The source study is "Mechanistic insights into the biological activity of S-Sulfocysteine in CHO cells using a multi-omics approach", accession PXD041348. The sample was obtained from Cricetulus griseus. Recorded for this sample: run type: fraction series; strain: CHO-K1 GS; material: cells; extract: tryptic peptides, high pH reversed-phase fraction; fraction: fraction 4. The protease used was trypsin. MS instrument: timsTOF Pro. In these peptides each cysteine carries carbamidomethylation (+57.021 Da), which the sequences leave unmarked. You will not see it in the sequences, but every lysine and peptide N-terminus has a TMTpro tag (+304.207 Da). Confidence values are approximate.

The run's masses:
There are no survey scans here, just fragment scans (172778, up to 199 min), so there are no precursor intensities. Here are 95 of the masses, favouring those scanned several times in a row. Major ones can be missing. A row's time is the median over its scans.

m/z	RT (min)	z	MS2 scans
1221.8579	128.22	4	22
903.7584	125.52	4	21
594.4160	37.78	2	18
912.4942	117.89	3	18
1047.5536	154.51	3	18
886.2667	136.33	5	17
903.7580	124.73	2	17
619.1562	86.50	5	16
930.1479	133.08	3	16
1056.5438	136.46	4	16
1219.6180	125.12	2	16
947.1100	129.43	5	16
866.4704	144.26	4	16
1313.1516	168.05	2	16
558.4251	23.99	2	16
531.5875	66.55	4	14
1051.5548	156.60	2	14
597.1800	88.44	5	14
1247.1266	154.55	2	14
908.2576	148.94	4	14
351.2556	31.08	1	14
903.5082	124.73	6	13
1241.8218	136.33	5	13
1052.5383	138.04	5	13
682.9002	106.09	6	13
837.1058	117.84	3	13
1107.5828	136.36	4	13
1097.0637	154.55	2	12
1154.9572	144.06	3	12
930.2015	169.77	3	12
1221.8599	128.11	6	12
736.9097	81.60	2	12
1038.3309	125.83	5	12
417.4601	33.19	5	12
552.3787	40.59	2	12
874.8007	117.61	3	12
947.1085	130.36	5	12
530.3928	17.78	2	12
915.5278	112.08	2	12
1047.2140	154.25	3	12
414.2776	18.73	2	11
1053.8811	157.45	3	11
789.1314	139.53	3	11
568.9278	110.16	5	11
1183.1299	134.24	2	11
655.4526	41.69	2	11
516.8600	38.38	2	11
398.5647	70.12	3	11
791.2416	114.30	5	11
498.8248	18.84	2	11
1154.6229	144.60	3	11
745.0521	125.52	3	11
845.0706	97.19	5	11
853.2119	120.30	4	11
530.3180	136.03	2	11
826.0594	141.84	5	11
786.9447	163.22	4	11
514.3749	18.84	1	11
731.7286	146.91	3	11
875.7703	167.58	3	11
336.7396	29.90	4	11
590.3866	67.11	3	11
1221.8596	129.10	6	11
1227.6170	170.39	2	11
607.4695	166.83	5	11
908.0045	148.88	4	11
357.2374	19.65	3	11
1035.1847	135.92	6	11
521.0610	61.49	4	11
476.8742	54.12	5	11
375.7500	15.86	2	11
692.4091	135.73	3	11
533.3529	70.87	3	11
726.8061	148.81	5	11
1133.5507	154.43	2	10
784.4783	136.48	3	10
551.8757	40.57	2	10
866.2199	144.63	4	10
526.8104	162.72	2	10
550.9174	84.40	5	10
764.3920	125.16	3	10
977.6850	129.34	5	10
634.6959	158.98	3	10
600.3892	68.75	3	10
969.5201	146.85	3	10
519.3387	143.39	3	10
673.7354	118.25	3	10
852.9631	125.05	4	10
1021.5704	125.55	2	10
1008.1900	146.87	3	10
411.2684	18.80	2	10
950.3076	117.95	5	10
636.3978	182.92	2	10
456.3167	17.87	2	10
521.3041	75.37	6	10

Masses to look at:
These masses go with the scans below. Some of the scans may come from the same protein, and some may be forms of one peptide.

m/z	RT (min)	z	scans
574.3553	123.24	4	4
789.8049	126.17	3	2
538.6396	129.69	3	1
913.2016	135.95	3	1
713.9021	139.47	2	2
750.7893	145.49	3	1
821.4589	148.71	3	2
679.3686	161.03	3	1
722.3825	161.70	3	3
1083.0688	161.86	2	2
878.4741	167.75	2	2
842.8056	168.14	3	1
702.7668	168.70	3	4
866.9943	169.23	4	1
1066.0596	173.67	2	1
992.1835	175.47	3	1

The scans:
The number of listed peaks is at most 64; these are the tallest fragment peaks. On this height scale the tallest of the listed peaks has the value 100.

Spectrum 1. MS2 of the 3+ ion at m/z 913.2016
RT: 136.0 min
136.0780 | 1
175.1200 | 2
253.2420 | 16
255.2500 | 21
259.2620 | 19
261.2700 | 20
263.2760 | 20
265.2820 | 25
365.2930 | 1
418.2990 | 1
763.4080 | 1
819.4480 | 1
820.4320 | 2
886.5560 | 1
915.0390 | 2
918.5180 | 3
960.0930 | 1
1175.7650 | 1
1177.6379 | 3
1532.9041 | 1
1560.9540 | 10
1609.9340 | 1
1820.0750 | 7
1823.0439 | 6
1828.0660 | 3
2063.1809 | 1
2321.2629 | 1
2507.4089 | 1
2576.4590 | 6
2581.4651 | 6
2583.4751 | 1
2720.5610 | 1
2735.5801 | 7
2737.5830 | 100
Likeliest peptide: IQESGVPLKPLFGPGYTGIR [90%]
Assigned peaks: 136.0780 immonium Y | 175.1200 y1 | 418.2990 b1 | 763.4080 y7 | 819.4480 b5 | 820.4320 y8 | 918.5180 b6 | 1177.6379 y11 | 1560.9540 b9 | 1609.9340 y12 | 1820.0750 y14 | 2063.1809 y17 | 2737.5830 precursor

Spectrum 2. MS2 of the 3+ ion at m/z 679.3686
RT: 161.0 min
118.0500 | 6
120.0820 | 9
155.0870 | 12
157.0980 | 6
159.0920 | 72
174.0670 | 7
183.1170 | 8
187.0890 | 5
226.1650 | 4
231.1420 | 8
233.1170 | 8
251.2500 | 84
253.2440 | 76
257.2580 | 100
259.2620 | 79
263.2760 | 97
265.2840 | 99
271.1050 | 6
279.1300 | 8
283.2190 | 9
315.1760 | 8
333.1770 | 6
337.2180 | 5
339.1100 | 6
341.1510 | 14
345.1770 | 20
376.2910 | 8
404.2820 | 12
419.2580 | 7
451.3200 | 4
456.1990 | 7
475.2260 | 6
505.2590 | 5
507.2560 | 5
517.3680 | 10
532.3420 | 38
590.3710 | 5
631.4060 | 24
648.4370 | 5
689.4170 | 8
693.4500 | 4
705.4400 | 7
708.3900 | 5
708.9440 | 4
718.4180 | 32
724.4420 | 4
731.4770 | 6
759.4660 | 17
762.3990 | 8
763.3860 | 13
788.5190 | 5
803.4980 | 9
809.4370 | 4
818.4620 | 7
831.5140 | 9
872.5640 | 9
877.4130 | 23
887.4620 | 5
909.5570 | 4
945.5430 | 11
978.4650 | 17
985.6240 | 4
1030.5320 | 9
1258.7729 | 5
Likeliest peptide: NLWLNLTDGSILCGR [99%]
Assigned peaks: 159.0920 immonium W | 419.2580 b1 | 505.2590 y4 | 532.3420 b2 | 718.4180 b3 | 762.3990 y7 | 809.4370 y14++ | 831.5140 b4 | 877.4130 y8 | 945.5430 b5 | 978.4650 y9

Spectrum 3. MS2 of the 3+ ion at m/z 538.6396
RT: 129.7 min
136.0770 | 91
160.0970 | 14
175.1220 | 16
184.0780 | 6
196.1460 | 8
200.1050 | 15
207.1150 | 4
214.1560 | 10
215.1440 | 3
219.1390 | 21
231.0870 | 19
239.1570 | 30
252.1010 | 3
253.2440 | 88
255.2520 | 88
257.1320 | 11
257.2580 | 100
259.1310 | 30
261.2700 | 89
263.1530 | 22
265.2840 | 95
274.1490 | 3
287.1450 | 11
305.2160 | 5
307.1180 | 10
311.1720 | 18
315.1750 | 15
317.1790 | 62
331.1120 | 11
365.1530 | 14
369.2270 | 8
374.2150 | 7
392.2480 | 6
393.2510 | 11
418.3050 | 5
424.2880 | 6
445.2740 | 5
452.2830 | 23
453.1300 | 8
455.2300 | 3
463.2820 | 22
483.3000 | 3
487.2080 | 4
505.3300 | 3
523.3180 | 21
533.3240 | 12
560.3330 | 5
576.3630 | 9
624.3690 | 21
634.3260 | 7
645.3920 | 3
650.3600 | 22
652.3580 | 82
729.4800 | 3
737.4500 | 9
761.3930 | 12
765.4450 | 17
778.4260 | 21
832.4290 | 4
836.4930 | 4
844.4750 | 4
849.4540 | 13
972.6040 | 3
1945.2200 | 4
Likeliest peptide: FAELAQIYAQR [99%]
Assigned peaks: 136.0770 immonium Y | 175.1220 y1 | 305.2160 intact tag | 374.2150 y3 | 424.2880 a1 | 452.2830 b1 | 523.3180 b2 | 624.3690 a3 | 650.3600 y5 | 652.3580 b3 | 737.4500 a4 | 761.3930 y6-NH3 | 765.4450 b4 | 778.4260 y6 | 832.4290 y7-NH3 | 836.4930 b5 | 849.4540 y7

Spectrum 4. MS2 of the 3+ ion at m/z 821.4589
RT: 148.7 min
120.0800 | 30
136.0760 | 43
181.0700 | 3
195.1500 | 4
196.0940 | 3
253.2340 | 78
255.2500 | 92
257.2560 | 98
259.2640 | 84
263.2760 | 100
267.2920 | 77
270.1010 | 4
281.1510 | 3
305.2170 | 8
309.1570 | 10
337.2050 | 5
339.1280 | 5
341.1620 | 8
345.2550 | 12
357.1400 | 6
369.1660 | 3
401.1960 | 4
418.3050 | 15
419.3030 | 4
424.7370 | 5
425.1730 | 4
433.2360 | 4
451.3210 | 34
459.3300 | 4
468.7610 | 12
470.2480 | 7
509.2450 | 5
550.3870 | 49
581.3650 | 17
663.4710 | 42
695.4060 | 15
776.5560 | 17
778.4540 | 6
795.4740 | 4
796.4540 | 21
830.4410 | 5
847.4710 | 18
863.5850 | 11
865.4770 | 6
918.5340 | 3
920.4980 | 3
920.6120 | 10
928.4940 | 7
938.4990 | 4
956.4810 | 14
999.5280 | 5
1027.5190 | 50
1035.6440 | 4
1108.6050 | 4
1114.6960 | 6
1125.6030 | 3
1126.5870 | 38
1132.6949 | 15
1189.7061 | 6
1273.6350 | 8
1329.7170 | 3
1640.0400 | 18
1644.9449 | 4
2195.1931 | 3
Likeliest peptide: LYNTCAVFGPDGSLLVK [99%]
Assigned peaks: 120.0800 immonium F | 136.0760 immonium Y | 305.2170 intact tag | 357.1400 int(PDGS) | 418.3050 b1 | 451.3210 y1 | 550.3870 y2 | 581.3650 b2 | 663.4710 y3 | 695.4060 b3 | 776.5560 y4 | 778.4540 b4-H2O | 796.4540 b4 | 863.5850 y5 | 920.6120 y6 | 928.4940 a5 | 956.4810 b5 | 999.5280 a6 | 1027.5190 b6 | 1035.6440 y7 | 1114.6960 y8-H2O | 1126.5870 b7 | 1132.6949 y8 | 1189.7061 y9 | 1273.6350 b8

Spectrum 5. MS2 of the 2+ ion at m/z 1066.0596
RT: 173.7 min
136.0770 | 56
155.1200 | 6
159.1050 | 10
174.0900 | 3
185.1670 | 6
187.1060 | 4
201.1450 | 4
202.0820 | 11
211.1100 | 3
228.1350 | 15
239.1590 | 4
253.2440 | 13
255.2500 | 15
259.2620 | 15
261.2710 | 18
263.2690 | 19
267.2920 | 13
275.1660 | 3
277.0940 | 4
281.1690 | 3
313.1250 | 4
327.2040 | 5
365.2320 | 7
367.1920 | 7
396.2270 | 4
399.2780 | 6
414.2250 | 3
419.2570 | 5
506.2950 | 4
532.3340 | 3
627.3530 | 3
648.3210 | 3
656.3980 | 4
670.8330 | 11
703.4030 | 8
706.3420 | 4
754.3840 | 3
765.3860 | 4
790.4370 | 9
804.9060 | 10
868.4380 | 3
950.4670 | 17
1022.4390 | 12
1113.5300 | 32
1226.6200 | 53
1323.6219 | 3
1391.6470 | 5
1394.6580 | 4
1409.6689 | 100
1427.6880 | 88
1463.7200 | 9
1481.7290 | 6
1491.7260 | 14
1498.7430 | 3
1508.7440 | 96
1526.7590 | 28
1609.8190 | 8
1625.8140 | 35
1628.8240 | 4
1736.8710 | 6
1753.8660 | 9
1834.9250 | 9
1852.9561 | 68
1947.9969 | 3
Likeliest peptide: NLGNSCYLNSVVQVLF [99%]
Assigned peaks: 136.0770 immonium Y | 187.1060 int(SV) | 202.0820 int(NS) | 228.1350 int(LN) | 327.2040 int(VVQ) | 419.2570 b1 | 506.2950 y4 | 532.3340 b2 | 703.4030 b4 | 790.4370 b5 | 950.4670 b6 | 1113.5300 b7 | 1226.6200 b8 | 1323.6219 b9-NH3 | 1409.6689 b10-H2O | 1427.6880 b10 | 1508.7440 b11-H2O | 1526.7590 b11 | 1625.8140 b12 | 1736.8710 b13-NH3 | 1753.8660 b13 | 1834.9250 b14-H2O | 1852.9561 b14 | 1947.9969 b15-H2O

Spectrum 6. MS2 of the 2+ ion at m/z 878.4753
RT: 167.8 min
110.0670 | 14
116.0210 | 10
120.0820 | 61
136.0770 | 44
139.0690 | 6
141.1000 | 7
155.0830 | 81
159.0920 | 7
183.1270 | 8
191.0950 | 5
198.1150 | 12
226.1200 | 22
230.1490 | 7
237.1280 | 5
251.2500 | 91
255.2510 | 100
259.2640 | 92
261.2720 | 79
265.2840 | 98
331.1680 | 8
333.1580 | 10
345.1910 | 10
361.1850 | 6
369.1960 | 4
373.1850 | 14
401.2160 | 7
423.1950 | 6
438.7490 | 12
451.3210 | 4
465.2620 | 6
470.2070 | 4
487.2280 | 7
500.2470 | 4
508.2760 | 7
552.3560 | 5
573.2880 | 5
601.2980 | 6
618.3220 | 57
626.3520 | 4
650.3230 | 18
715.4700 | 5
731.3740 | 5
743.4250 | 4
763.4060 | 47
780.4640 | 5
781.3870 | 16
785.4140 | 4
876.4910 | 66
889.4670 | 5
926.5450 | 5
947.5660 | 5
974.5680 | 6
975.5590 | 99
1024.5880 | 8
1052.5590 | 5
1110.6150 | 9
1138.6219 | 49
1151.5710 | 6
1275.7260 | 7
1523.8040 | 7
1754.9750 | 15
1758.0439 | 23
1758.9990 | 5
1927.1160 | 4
Likeliest peptide: GCQLLVYPGAFNL [70%]; alternatively another sequence or form [30%]
Assigned peaks: 120.0820 immonium F | 136.0770 immonium Y | 226.1200 int(PGA) | 373.1850 int(PGAF) | 487.2280 int(PGAFN) | 601.2980 y6-NH3 | 618.3220 y6 | 650.3230 b3 | 763.4060 b4 | 781.3870 y7 | 876.4910 b5 | 947.5660 a6 | 975.5590 b6 | 1138.6219 b7

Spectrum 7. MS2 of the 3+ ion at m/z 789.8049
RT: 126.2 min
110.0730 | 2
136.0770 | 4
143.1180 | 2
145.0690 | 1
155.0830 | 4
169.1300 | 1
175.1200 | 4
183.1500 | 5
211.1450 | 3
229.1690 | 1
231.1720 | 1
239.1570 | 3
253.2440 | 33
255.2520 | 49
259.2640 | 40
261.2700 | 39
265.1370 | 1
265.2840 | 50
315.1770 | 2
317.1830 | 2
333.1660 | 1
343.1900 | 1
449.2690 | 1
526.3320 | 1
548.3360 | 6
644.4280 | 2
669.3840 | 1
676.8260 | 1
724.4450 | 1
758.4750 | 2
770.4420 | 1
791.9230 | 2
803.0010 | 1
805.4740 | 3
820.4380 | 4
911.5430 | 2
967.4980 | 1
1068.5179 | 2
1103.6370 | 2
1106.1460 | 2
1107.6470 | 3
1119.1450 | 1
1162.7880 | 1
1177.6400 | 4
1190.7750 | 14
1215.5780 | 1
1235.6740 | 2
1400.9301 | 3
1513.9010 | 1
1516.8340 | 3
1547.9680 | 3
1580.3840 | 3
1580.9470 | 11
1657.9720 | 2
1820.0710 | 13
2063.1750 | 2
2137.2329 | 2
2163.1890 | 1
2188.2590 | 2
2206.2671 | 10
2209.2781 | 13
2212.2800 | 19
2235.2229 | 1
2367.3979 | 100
Relative to scan 1, the neutral mass is about 370.19 Da lighter. Shared peaks include that scan's y1, y8, y11 and y14. Moved by the same mass: that scan's b5 to 449.2690 (b2 here), b6 to 548.3360 (b3 here), b9 to 1190.7750 (b6 here).
Likeliest peptide: SGVPLKPLFGPGYTGIR [90%]
Assigned peaks: 136.0770 immonium Y | 175.1200 y1 | 449.2690 b2 | 548.3360 b3 | 644.4280 b7++ | 758.4750 b5 | 803.0010 b10++ | 805.4740 y12++ | 820.4380 y8 | 967.4980 y9 | 1162.7880 a6 | 1177.6400 y11 | 1190.7750 b6 | 1400.9301 b8 | 1547.9680 b9 | 1820.0710 y14 | 2063.1750 b15-NH3 | 2367.3979 precursor

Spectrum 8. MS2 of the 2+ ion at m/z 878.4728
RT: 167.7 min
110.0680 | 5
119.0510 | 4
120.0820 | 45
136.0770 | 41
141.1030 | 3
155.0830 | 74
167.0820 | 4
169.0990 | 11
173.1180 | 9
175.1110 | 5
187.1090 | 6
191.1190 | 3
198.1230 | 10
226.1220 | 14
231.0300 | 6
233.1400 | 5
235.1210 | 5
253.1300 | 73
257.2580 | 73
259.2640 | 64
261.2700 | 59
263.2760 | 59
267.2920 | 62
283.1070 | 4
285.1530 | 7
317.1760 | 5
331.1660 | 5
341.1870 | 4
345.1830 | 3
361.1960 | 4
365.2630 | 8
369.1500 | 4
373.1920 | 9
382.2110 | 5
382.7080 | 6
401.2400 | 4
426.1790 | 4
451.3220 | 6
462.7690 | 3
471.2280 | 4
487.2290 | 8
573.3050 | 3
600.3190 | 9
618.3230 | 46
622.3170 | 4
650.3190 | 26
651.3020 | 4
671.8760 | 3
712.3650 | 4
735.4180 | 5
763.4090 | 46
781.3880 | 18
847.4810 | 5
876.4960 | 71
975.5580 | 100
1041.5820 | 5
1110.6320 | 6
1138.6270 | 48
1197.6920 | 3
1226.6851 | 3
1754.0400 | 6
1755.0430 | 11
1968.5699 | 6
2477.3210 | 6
Likeliest peptide: GCQLLVYPGAFNL [70%]; alternatively another sequence or form [30%]
Assigned peaks: 120.0820 immonium F | 136.0770 immonium Y | 487.2290 int(PGAFN) | 618.3230 y6 | 650.3190 b3 | 735.4180 a4 | 763.4090 b4 | 781.3880 y7 | 876.4960 b5 | 975.5580 b6 | 1110.6320 a7 | 1138.6270 b7

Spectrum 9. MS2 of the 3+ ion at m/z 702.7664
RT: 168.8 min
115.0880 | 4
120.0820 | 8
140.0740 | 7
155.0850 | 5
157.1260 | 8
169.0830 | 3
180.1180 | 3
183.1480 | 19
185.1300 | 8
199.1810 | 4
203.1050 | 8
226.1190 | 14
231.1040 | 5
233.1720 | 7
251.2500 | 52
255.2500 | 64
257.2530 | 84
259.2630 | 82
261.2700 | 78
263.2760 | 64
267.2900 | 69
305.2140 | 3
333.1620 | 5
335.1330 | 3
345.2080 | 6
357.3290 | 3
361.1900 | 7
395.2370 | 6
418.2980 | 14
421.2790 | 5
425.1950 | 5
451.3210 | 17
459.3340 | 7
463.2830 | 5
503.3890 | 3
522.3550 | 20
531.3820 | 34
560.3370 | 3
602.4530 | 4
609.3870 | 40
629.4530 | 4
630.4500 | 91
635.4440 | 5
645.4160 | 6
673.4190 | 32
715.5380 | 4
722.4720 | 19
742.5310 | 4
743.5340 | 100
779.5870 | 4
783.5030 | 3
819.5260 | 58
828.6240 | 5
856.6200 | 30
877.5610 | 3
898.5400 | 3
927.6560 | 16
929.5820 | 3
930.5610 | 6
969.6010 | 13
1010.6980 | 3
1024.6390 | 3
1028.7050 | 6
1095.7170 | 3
Likeliest peptide: no confident match
Part of the spectrum fits: LLVLLATEQPLSAK/3 at m/z 702.11, with 451.3210 y1 | 522.3550 y2 | 531.3820 b2 | 609.3870 y3 | 630.4500 b3 | 722.4720 y4 | 743.5340 b4 | 819.5260 y5 | 856.6200 b5 | 927.6560 b6 | 1028.7050 b7

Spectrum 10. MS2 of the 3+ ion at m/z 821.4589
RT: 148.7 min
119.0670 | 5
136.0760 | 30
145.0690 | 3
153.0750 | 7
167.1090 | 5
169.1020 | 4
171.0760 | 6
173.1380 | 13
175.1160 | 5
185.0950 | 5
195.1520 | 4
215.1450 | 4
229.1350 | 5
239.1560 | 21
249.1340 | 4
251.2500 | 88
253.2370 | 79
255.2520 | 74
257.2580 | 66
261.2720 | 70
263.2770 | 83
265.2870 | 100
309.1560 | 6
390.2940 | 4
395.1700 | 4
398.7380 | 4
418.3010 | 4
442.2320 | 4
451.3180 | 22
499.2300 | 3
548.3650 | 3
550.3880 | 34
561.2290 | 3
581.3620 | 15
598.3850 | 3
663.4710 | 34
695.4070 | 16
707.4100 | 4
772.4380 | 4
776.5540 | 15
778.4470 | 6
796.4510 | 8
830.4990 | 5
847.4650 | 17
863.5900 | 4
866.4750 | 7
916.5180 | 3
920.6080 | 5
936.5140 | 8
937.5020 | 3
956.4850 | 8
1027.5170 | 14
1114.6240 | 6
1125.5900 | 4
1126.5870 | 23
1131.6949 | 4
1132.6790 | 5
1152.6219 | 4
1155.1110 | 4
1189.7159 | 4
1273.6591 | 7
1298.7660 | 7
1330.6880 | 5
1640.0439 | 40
Same precursor as scan 4 and at about the same time. Recurring here: that scan's y1, y2, y3, y4, y5, y6, y8 and y9.
Likeliest peptide: LYNTCAVFGPDGSLLVK [99%]
Assigned peaks: 136.0760 immonium Y | 418.3010 b1 | 451.3180 y1 | 550.3880 y2 | 581.3620 b2 | 663.4710 y3 | 695.4070 b3 | 776.5540 y4 | 778.4470 b4-H2O | 796.4510 b4 | 863.5900 y5 | 920.6080 y6 | 956.4850 b5 | 1027.5170 b6 | 1126.5870 b7 | 1132.6790 y8 | 1189.7159 y9 | 1273.6591 b8 | 1330.6880 b9

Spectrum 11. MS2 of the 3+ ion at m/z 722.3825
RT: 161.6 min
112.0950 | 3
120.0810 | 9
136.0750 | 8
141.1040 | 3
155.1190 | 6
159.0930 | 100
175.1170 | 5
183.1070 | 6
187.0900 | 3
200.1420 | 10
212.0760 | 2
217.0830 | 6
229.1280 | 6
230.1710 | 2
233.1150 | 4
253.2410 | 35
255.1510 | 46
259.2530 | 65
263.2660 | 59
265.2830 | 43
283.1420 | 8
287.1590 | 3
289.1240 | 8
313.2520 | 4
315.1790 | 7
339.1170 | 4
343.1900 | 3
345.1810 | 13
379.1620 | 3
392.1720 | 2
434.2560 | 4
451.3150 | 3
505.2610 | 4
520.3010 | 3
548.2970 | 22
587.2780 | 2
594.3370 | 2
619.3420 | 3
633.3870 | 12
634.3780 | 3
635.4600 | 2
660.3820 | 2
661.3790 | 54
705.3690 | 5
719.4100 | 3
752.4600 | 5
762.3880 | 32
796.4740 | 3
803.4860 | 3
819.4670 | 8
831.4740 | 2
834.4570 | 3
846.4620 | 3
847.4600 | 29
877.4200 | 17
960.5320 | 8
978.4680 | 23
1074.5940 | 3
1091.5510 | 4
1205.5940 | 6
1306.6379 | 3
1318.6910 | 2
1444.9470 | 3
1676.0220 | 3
Relative to scan 2, this peptide measures about 129.04 Da heavier. Recurring here: that scan's y4, y7, y8 and y9. Moved by the same mass: that scan's b1 to 548.2970 (b2 here), b2 to 661.3790 (b3 here), b3 to 847.4600 (b4 here), b5 to 1074.5940 (b6 here).
Likeliest peptide: ENLWLNLTDGSILCGR [99%]
Assigned peaks: 159.0930 immonium W | 175.1170 y1 | 217.0830 int(TD) | 392.1720 y3 | 434.2560 b1 | 505.2610 y4 | 520.3010 a2 | 548.2970 b2 | 633.3870 a3 | 661.3790 b3 | 705.3690 y6 | 762.3880 y7 | 819.4670 a4 | 847.4600 b4 | 877.4200 y8 | 960.5320 b5 | 978.4680 y9 | 1074.5940 b6 | 1091.5510 y10 | 1205.5940 y11 | 1318.6910 y12

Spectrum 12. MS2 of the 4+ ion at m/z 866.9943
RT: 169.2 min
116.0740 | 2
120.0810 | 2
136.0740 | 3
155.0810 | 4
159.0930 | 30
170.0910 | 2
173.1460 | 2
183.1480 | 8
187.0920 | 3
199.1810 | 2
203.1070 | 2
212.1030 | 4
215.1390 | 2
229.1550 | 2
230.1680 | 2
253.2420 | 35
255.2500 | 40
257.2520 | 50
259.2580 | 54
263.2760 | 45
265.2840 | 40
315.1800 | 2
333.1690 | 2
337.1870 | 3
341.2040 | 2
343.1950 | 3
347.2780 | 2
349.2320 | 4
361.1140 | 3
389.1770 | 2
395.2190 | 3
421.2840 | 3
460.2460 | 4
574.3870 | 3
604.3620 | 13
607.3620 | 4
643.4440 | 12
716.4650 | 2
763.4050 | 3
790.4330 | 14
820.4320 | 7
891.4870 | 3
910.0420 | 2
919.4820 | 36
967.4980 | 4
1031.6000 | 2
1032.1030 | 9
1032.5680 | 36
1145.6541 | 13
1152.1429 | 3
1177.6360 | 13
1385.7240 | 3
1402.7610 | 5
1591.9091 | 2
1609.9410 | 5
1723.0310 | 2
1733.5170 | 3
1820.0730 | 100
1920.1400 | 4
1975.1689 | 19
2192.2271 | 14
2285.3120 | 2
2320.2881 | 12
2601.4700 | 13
Against scan 1, this peptide measures about 727.37 Da heavier. Shared peaks include scan 1's y7, y8, y11, y12 and y14. Shifted by that mass: scan 1's b1 to 1145.6541 (b7 here).
Likeliest peptide: IGEWELIQESGVPLKPLFGPGYTGIR [99%]
Assigned peaks: 120.0810 immonium F | 136.0740 immonium Y | 155.0810 int(GP) | 159.0930 immonium W | 212.1030 int(GPG) | 604.3620 b3 | 607.3620 y14+++ | 643.4440 int(PLK) | 763.4050 y7 | 790.4330 b4 | 820.4320 y8 | 891.4870 a5 | 919.4820 b5 | 967.4980 y9 | 1032.1030 y17++ | 1032.5680 b6 | 1145.6541 b7 | 1152.1429 y19-NH3++ | 1177.6360 y11 | 1385.7240 b9-NH3 | 1402.7610 b9 | 1591.9091 y12-H2O | 1609.9410 y12 | 1723.0310 y13 | 1820.0730 y14 | 2192.2271 y18 | 2320.2881 y19

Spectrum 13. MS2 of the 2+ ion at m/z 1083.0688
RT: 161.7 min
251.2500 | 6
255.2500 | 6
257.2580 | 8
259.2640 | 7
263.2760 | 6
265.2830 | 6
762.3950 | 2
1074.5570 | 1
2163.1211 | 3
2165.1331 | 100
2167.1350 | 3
Likeliest peptide: ENLWLNLTDGSILCGR [60%]; alternatively another sequence or form [40%]
Assigned peaks: 762.3950 y7 | 1074.5570 precursor-NH3++ | 2165.1331 precursor

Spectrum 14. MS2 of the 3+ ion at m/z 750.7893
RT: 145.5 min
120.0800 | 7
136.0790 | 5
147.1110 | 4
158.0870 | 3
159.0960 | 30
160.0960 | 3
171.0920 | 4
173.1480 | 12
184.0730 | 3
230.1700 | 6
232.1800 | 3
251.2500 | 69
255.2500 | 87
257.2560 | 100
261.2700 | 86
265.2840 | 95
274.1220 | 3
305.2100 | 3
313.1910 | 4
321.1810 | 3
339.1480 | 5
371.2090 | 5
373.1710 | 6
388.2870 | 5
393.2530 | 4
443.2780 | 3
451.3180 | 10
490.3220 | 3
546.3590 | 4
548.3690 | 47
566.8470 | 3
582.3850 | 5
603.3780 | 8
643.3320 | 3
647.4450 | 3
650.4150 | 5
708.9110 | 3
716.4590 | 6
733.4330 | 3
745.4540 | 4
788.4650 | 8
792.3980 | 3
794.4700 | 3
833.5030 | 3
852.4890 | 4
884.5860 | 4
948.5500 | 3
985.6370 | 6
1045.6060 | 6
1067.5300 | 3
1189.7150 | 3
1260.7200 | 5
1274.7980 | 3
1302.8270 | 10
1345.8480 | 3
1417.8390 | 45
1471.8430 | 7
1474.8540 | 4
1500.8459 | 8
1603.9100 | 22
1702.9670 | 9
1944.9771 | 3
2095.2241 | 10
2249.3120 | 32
Likeliest peptide: KFTFGLDWVPK [99%]
Assigned peaks: 120.0800 immonium F | 451.3180 y1 | 548.3690 y2 | 566.8470 b4++ | 647.4450 y3 | 884.5860 b2 | 948.5500 y5 | 985.6370 b3 | 1189.7150 b5 | 1302.8270 b6 | 1417.8390 b7 | 1603.9100 b8 | 1702.9670 b9

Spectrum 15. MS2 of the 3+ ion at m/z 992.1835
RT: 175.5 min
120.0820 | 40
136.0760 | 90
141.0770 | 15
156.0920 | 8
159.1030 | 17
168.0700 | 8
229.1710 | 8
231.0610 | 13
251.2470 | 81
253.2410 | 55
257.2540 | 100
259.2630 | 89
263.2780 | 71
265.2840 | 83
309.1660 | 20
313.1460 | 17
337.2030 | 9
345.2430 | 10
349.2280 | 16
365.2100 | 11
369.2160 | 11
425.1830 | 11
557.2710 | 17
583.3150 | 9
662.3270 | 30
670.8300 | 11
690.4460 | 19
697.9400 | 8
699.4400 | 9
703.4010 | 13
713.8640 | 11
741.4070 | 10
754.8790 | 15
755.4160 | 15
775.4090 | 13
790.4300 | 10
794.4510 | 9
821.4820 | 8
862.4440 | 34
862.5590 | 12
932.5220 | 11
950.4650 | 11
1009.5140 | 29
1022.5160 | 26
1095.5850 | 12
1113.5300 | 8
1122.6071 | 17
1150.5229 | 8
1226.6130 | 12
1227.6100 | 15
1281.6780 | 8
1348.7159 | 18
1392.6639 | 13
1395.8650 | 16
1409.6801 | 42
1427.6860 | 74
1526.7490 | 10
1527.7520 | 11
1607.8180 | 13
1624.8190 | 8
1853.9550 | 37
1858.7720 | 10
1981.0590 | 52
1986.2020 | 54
Relative to scan 5, this peptide measures about 843.42 Da heavier. The peaks in common include that scan's b4, b5, b6, b7, b8, b10 and b11.
Likeliest peptide: NLGNSCYLNSVVQVLFSIPDFQR [99%]
Assigned peaks: 120.0820 immonium F | 136.0760 immonium Y | 662.3270 y5 | 703.4010 b4 | 775.4090 y6 | 790.4300 b5 | 862.4440 y7 | 950.4650 b6 | 1009.5140 y8 | 1113.5300 b7 | 1122.6071 y9 | 1226.6130 b8 | 1227.6100 b8 iso1 | 1409.6801 b10-H2O | 1427.6860 b10 | 1526.7490 b11 | 1527.7520 b11 iso1 | 1607.8180 b12-H2O

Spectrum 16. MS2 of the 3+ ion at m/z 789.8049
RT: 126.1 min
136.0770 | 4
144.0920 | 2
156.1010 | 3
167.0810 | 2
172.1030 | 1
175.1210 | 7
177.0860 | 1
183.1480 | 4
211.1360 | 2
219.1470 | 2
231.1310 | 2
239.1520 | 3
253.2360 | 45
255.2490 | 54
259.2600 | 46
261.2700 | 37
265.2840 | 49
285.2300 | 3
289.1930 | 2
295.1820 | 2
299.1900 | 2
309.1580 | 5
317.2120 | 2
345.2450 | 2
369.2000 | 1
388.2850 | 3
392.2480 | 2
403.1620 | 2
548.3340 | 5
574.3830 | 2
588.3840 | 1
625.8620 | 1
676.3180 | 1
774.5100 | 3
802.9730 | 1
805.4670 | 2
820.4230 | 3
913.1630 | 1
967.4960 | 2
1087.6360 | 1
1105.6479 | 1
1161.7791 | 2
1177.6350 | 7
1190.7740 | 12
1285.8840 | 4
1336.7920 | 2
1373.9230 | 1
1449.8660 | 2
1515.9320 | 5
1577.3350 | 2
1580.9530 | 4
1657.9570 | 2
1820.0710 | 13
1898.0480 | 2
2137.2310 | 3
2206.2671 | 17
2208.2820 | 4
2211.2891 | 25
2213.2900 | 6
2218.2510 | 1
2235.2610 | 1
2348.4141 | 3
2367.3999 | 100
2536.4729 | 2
Same precursor as scan 7 and at about the same time. The peaks in common include scan 7's b3, b6, y1, y8, y9, y11, y12++ and y14.
Likeliest peptide: SGVPLKPLFGPGYTGIR [85%]; alternatively another sequence or form [15%]
Assigned peaks: 136.0770 immonium Y | 175.1210 y1 | 392.2480 b1 | 548.3340 b3 | 805.4670 y12++ | 820.4230 y8 | 967.4960 y9 | 1177.6350 y11 | 1190.7740 b6 | 1820.0710 y14 | 2367.3999 precursor

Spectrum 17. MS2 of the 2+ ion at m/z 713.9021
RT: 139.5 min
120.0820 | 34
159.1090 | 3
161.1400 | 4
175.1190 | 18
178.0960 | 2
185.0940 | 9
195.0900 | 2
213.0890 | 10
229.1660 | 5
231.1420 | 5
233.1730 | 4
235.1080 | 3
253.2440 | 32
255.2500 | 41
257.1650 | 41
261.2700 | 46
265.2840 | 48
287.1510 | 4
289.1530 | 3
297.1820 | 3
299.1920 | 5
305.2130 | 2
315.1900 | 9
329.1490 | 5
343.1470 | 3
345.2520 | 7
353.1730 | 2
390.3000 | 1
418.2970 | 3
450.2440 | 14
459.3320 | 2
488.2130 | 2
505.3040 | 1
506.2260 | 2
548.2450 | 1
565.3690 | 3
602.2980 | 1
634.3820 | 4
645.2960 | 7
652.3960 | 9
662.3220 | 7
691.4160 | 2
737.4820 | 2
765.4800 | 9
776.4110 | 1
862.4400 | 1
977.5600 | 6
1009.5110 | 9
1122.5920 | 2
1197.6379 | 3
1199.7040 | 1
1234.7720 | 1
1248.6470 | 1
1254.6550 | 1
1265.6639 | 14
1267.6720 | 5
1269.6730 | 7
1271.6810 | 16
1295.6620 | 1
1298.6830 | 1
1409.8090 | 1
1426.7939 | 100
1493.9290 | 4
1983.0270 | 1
Relative to scan 15, this peptide measures about 1547.74 Da lighter. Recurring here: scan 15's y5, y7 and y8.
Likeliest peptide: LFSIPDFQR [99%]
Assigned peaks: 120.0820 immonium F | 175.1190 y1 | 305.2130 intact tag | 390.3000 a1 | 418.2970 b1 | 450.2440 y3 | 488.2130 int(PDFQ) | 548.2450 y4-NH3 | 565.3690 b2 | 634.3820 b3-H2O | 645.2960 y5-NH3 | 652.3960 b3 | 662.3220 y5 | 737.4820 a4 | 765.4800 b4 | 862.4400 y7 | 977.5600 b6 | 1009.5110 y8 | 1426.7939 precursor

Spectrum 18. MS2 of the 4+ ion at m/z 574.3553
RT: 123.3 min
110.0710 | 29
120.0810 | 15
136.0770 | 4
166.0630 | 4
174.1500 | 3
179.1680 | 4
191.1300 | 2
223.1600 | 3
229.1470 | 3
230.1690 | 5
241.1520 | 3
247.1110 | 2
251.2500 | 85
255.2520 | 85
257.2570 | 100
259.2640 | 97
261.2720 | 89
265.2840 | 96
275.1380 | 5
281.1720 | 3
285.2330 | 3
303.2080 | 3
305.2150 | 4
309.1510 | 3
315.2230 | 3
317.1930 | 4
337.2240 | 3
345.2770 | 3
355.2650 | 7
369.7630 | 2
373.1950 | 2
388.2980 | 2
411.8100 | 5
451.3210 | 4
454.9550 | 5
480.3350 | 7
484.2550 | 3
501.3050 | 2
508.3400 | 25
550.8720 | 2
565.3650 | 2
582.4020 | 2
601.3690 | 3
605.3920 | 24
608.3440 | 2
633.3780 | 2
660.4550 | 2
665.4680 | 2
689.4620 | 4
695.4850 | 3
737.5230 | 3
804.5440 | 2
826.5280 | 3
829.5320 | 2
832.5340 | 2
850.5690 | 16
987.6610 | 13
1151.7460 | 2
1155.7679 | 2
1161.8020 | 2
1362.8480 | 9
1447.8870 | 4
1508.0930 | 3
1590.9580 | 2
Likeliest peptide: KIHLFDIDVPGK [99%]
Assigned peaks: 110.0710 immonium H | 120.0810 immonium F | 305.2150 intact tag | 451.3210 y1 | 454.9550 b6+++ | 508.3400 y2 | 550.8720 b4++ | 605.3920 y3 | 737.5230 b1 | 987.6610 b3 | 1362.8480 b6 | 1590.9580 b8

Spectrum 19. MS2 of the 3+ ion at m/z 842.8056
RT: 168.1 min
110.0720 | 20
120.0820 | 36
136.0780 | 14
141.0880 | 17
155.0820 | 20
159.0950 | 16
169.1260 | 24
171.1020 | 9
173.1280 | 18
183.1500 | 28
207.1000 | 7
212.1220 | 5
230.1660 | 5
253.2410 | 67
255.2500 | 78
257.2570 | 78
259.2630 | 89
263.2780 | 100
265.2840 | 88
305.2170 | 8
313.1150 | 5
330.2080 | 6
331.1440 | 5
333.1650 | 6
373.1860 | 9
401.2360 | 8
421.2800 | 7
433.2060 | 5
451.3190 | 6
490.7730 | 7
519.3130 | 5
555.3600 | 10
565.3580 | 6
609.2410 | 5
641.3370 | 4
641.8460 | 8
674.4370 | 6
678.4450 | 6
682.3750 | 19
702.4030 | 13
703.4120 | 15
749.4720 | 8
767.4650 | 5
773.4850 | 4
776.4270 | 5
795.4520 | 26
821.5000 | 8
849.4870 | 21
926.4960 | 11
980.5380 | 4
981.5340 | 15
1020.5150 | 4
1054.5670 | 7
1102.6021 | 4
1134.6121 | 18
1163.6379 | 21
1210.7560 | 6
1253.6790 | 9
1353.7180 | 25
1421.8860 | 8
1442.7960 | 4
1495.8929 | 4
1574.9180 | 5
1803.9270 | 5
Likeliest peptide: VDYIMQLPVPMDAALNK [90%]
Assigned peaks: 136.0780 immonium Y | 451.3190 y1 | 519.3130 b2 | 565.3580 y2 | 678.4450 y3 | 682.3750 b3 | 749.4720 y4 | 767.4650 a4 | 795.4520 b4 | 926.4960 b5 | 1054.5670 b6 | 1163.6379 y8 | 1442.7960 b10-H2O

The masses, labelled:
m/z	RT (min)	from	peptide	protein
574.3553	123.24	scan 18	KIHLFDIDVPGK	Nit2
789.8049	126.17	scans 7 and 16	SGVPLKPLFGPGYTGIR	Usp5
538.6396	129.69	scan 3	FAELAQIYAQR	Nit2
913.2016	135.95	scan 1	IQESGVPLKPLFGPGYTGIR	Usp5
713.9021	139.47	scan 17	LFSIPDFQR	Usp5
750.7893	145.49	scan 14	KFTFGLDWVPK	Usp5
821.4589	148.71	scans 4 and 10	LYNTCAVFGPDGSLLVK	Nit2
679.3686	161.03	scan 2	NLWLNLTDGSILCGR	Usp5
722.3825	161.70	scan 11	ENLWLNLTDGSILCGR	Usp5
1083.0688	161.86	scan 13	ENLWLNLTDGSILCGR (uncertain)	Usp5, if the peptide is right
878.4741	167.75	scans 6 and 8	GCQLLVYPGAFNL (uncertain)	Nit2, if the peptide is right
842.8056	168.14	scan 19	VDYIMQLPVPMDAALNK	Usp5
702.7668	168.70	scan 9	unknown	-
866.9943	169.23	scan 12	IGEWELIQESGVPLKPLFGPGYTGIR	Usp5
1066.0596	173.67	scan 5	NLGNSCYLNSVVQVLF	Usp5
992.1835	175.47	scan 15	NLGNSCYLNSVVQVLFSIPDFQR	Usp5

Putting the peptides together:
- Scans 1, 2, 5, 7, 11, 12, 14, 15, 16, 17 and 19: 10 peptides of Ubiquitin carboxyl-terminal hydrolase (Usp5, A0A8C2QCW6). These scans cover residues 206-221, 304-352, 483-499 and 575-585 of its 858 residues. Scan 13 may belong here too.
- Scans 3, 4, 10 and 18: 3 peptides of Omega-amidase NIT2 (Nit2, A0A9J7GYQ6). These scans cover residues 113-129, 132-143 and 178-188 of its 296 residues. Scans 6 and 8 may belong here too.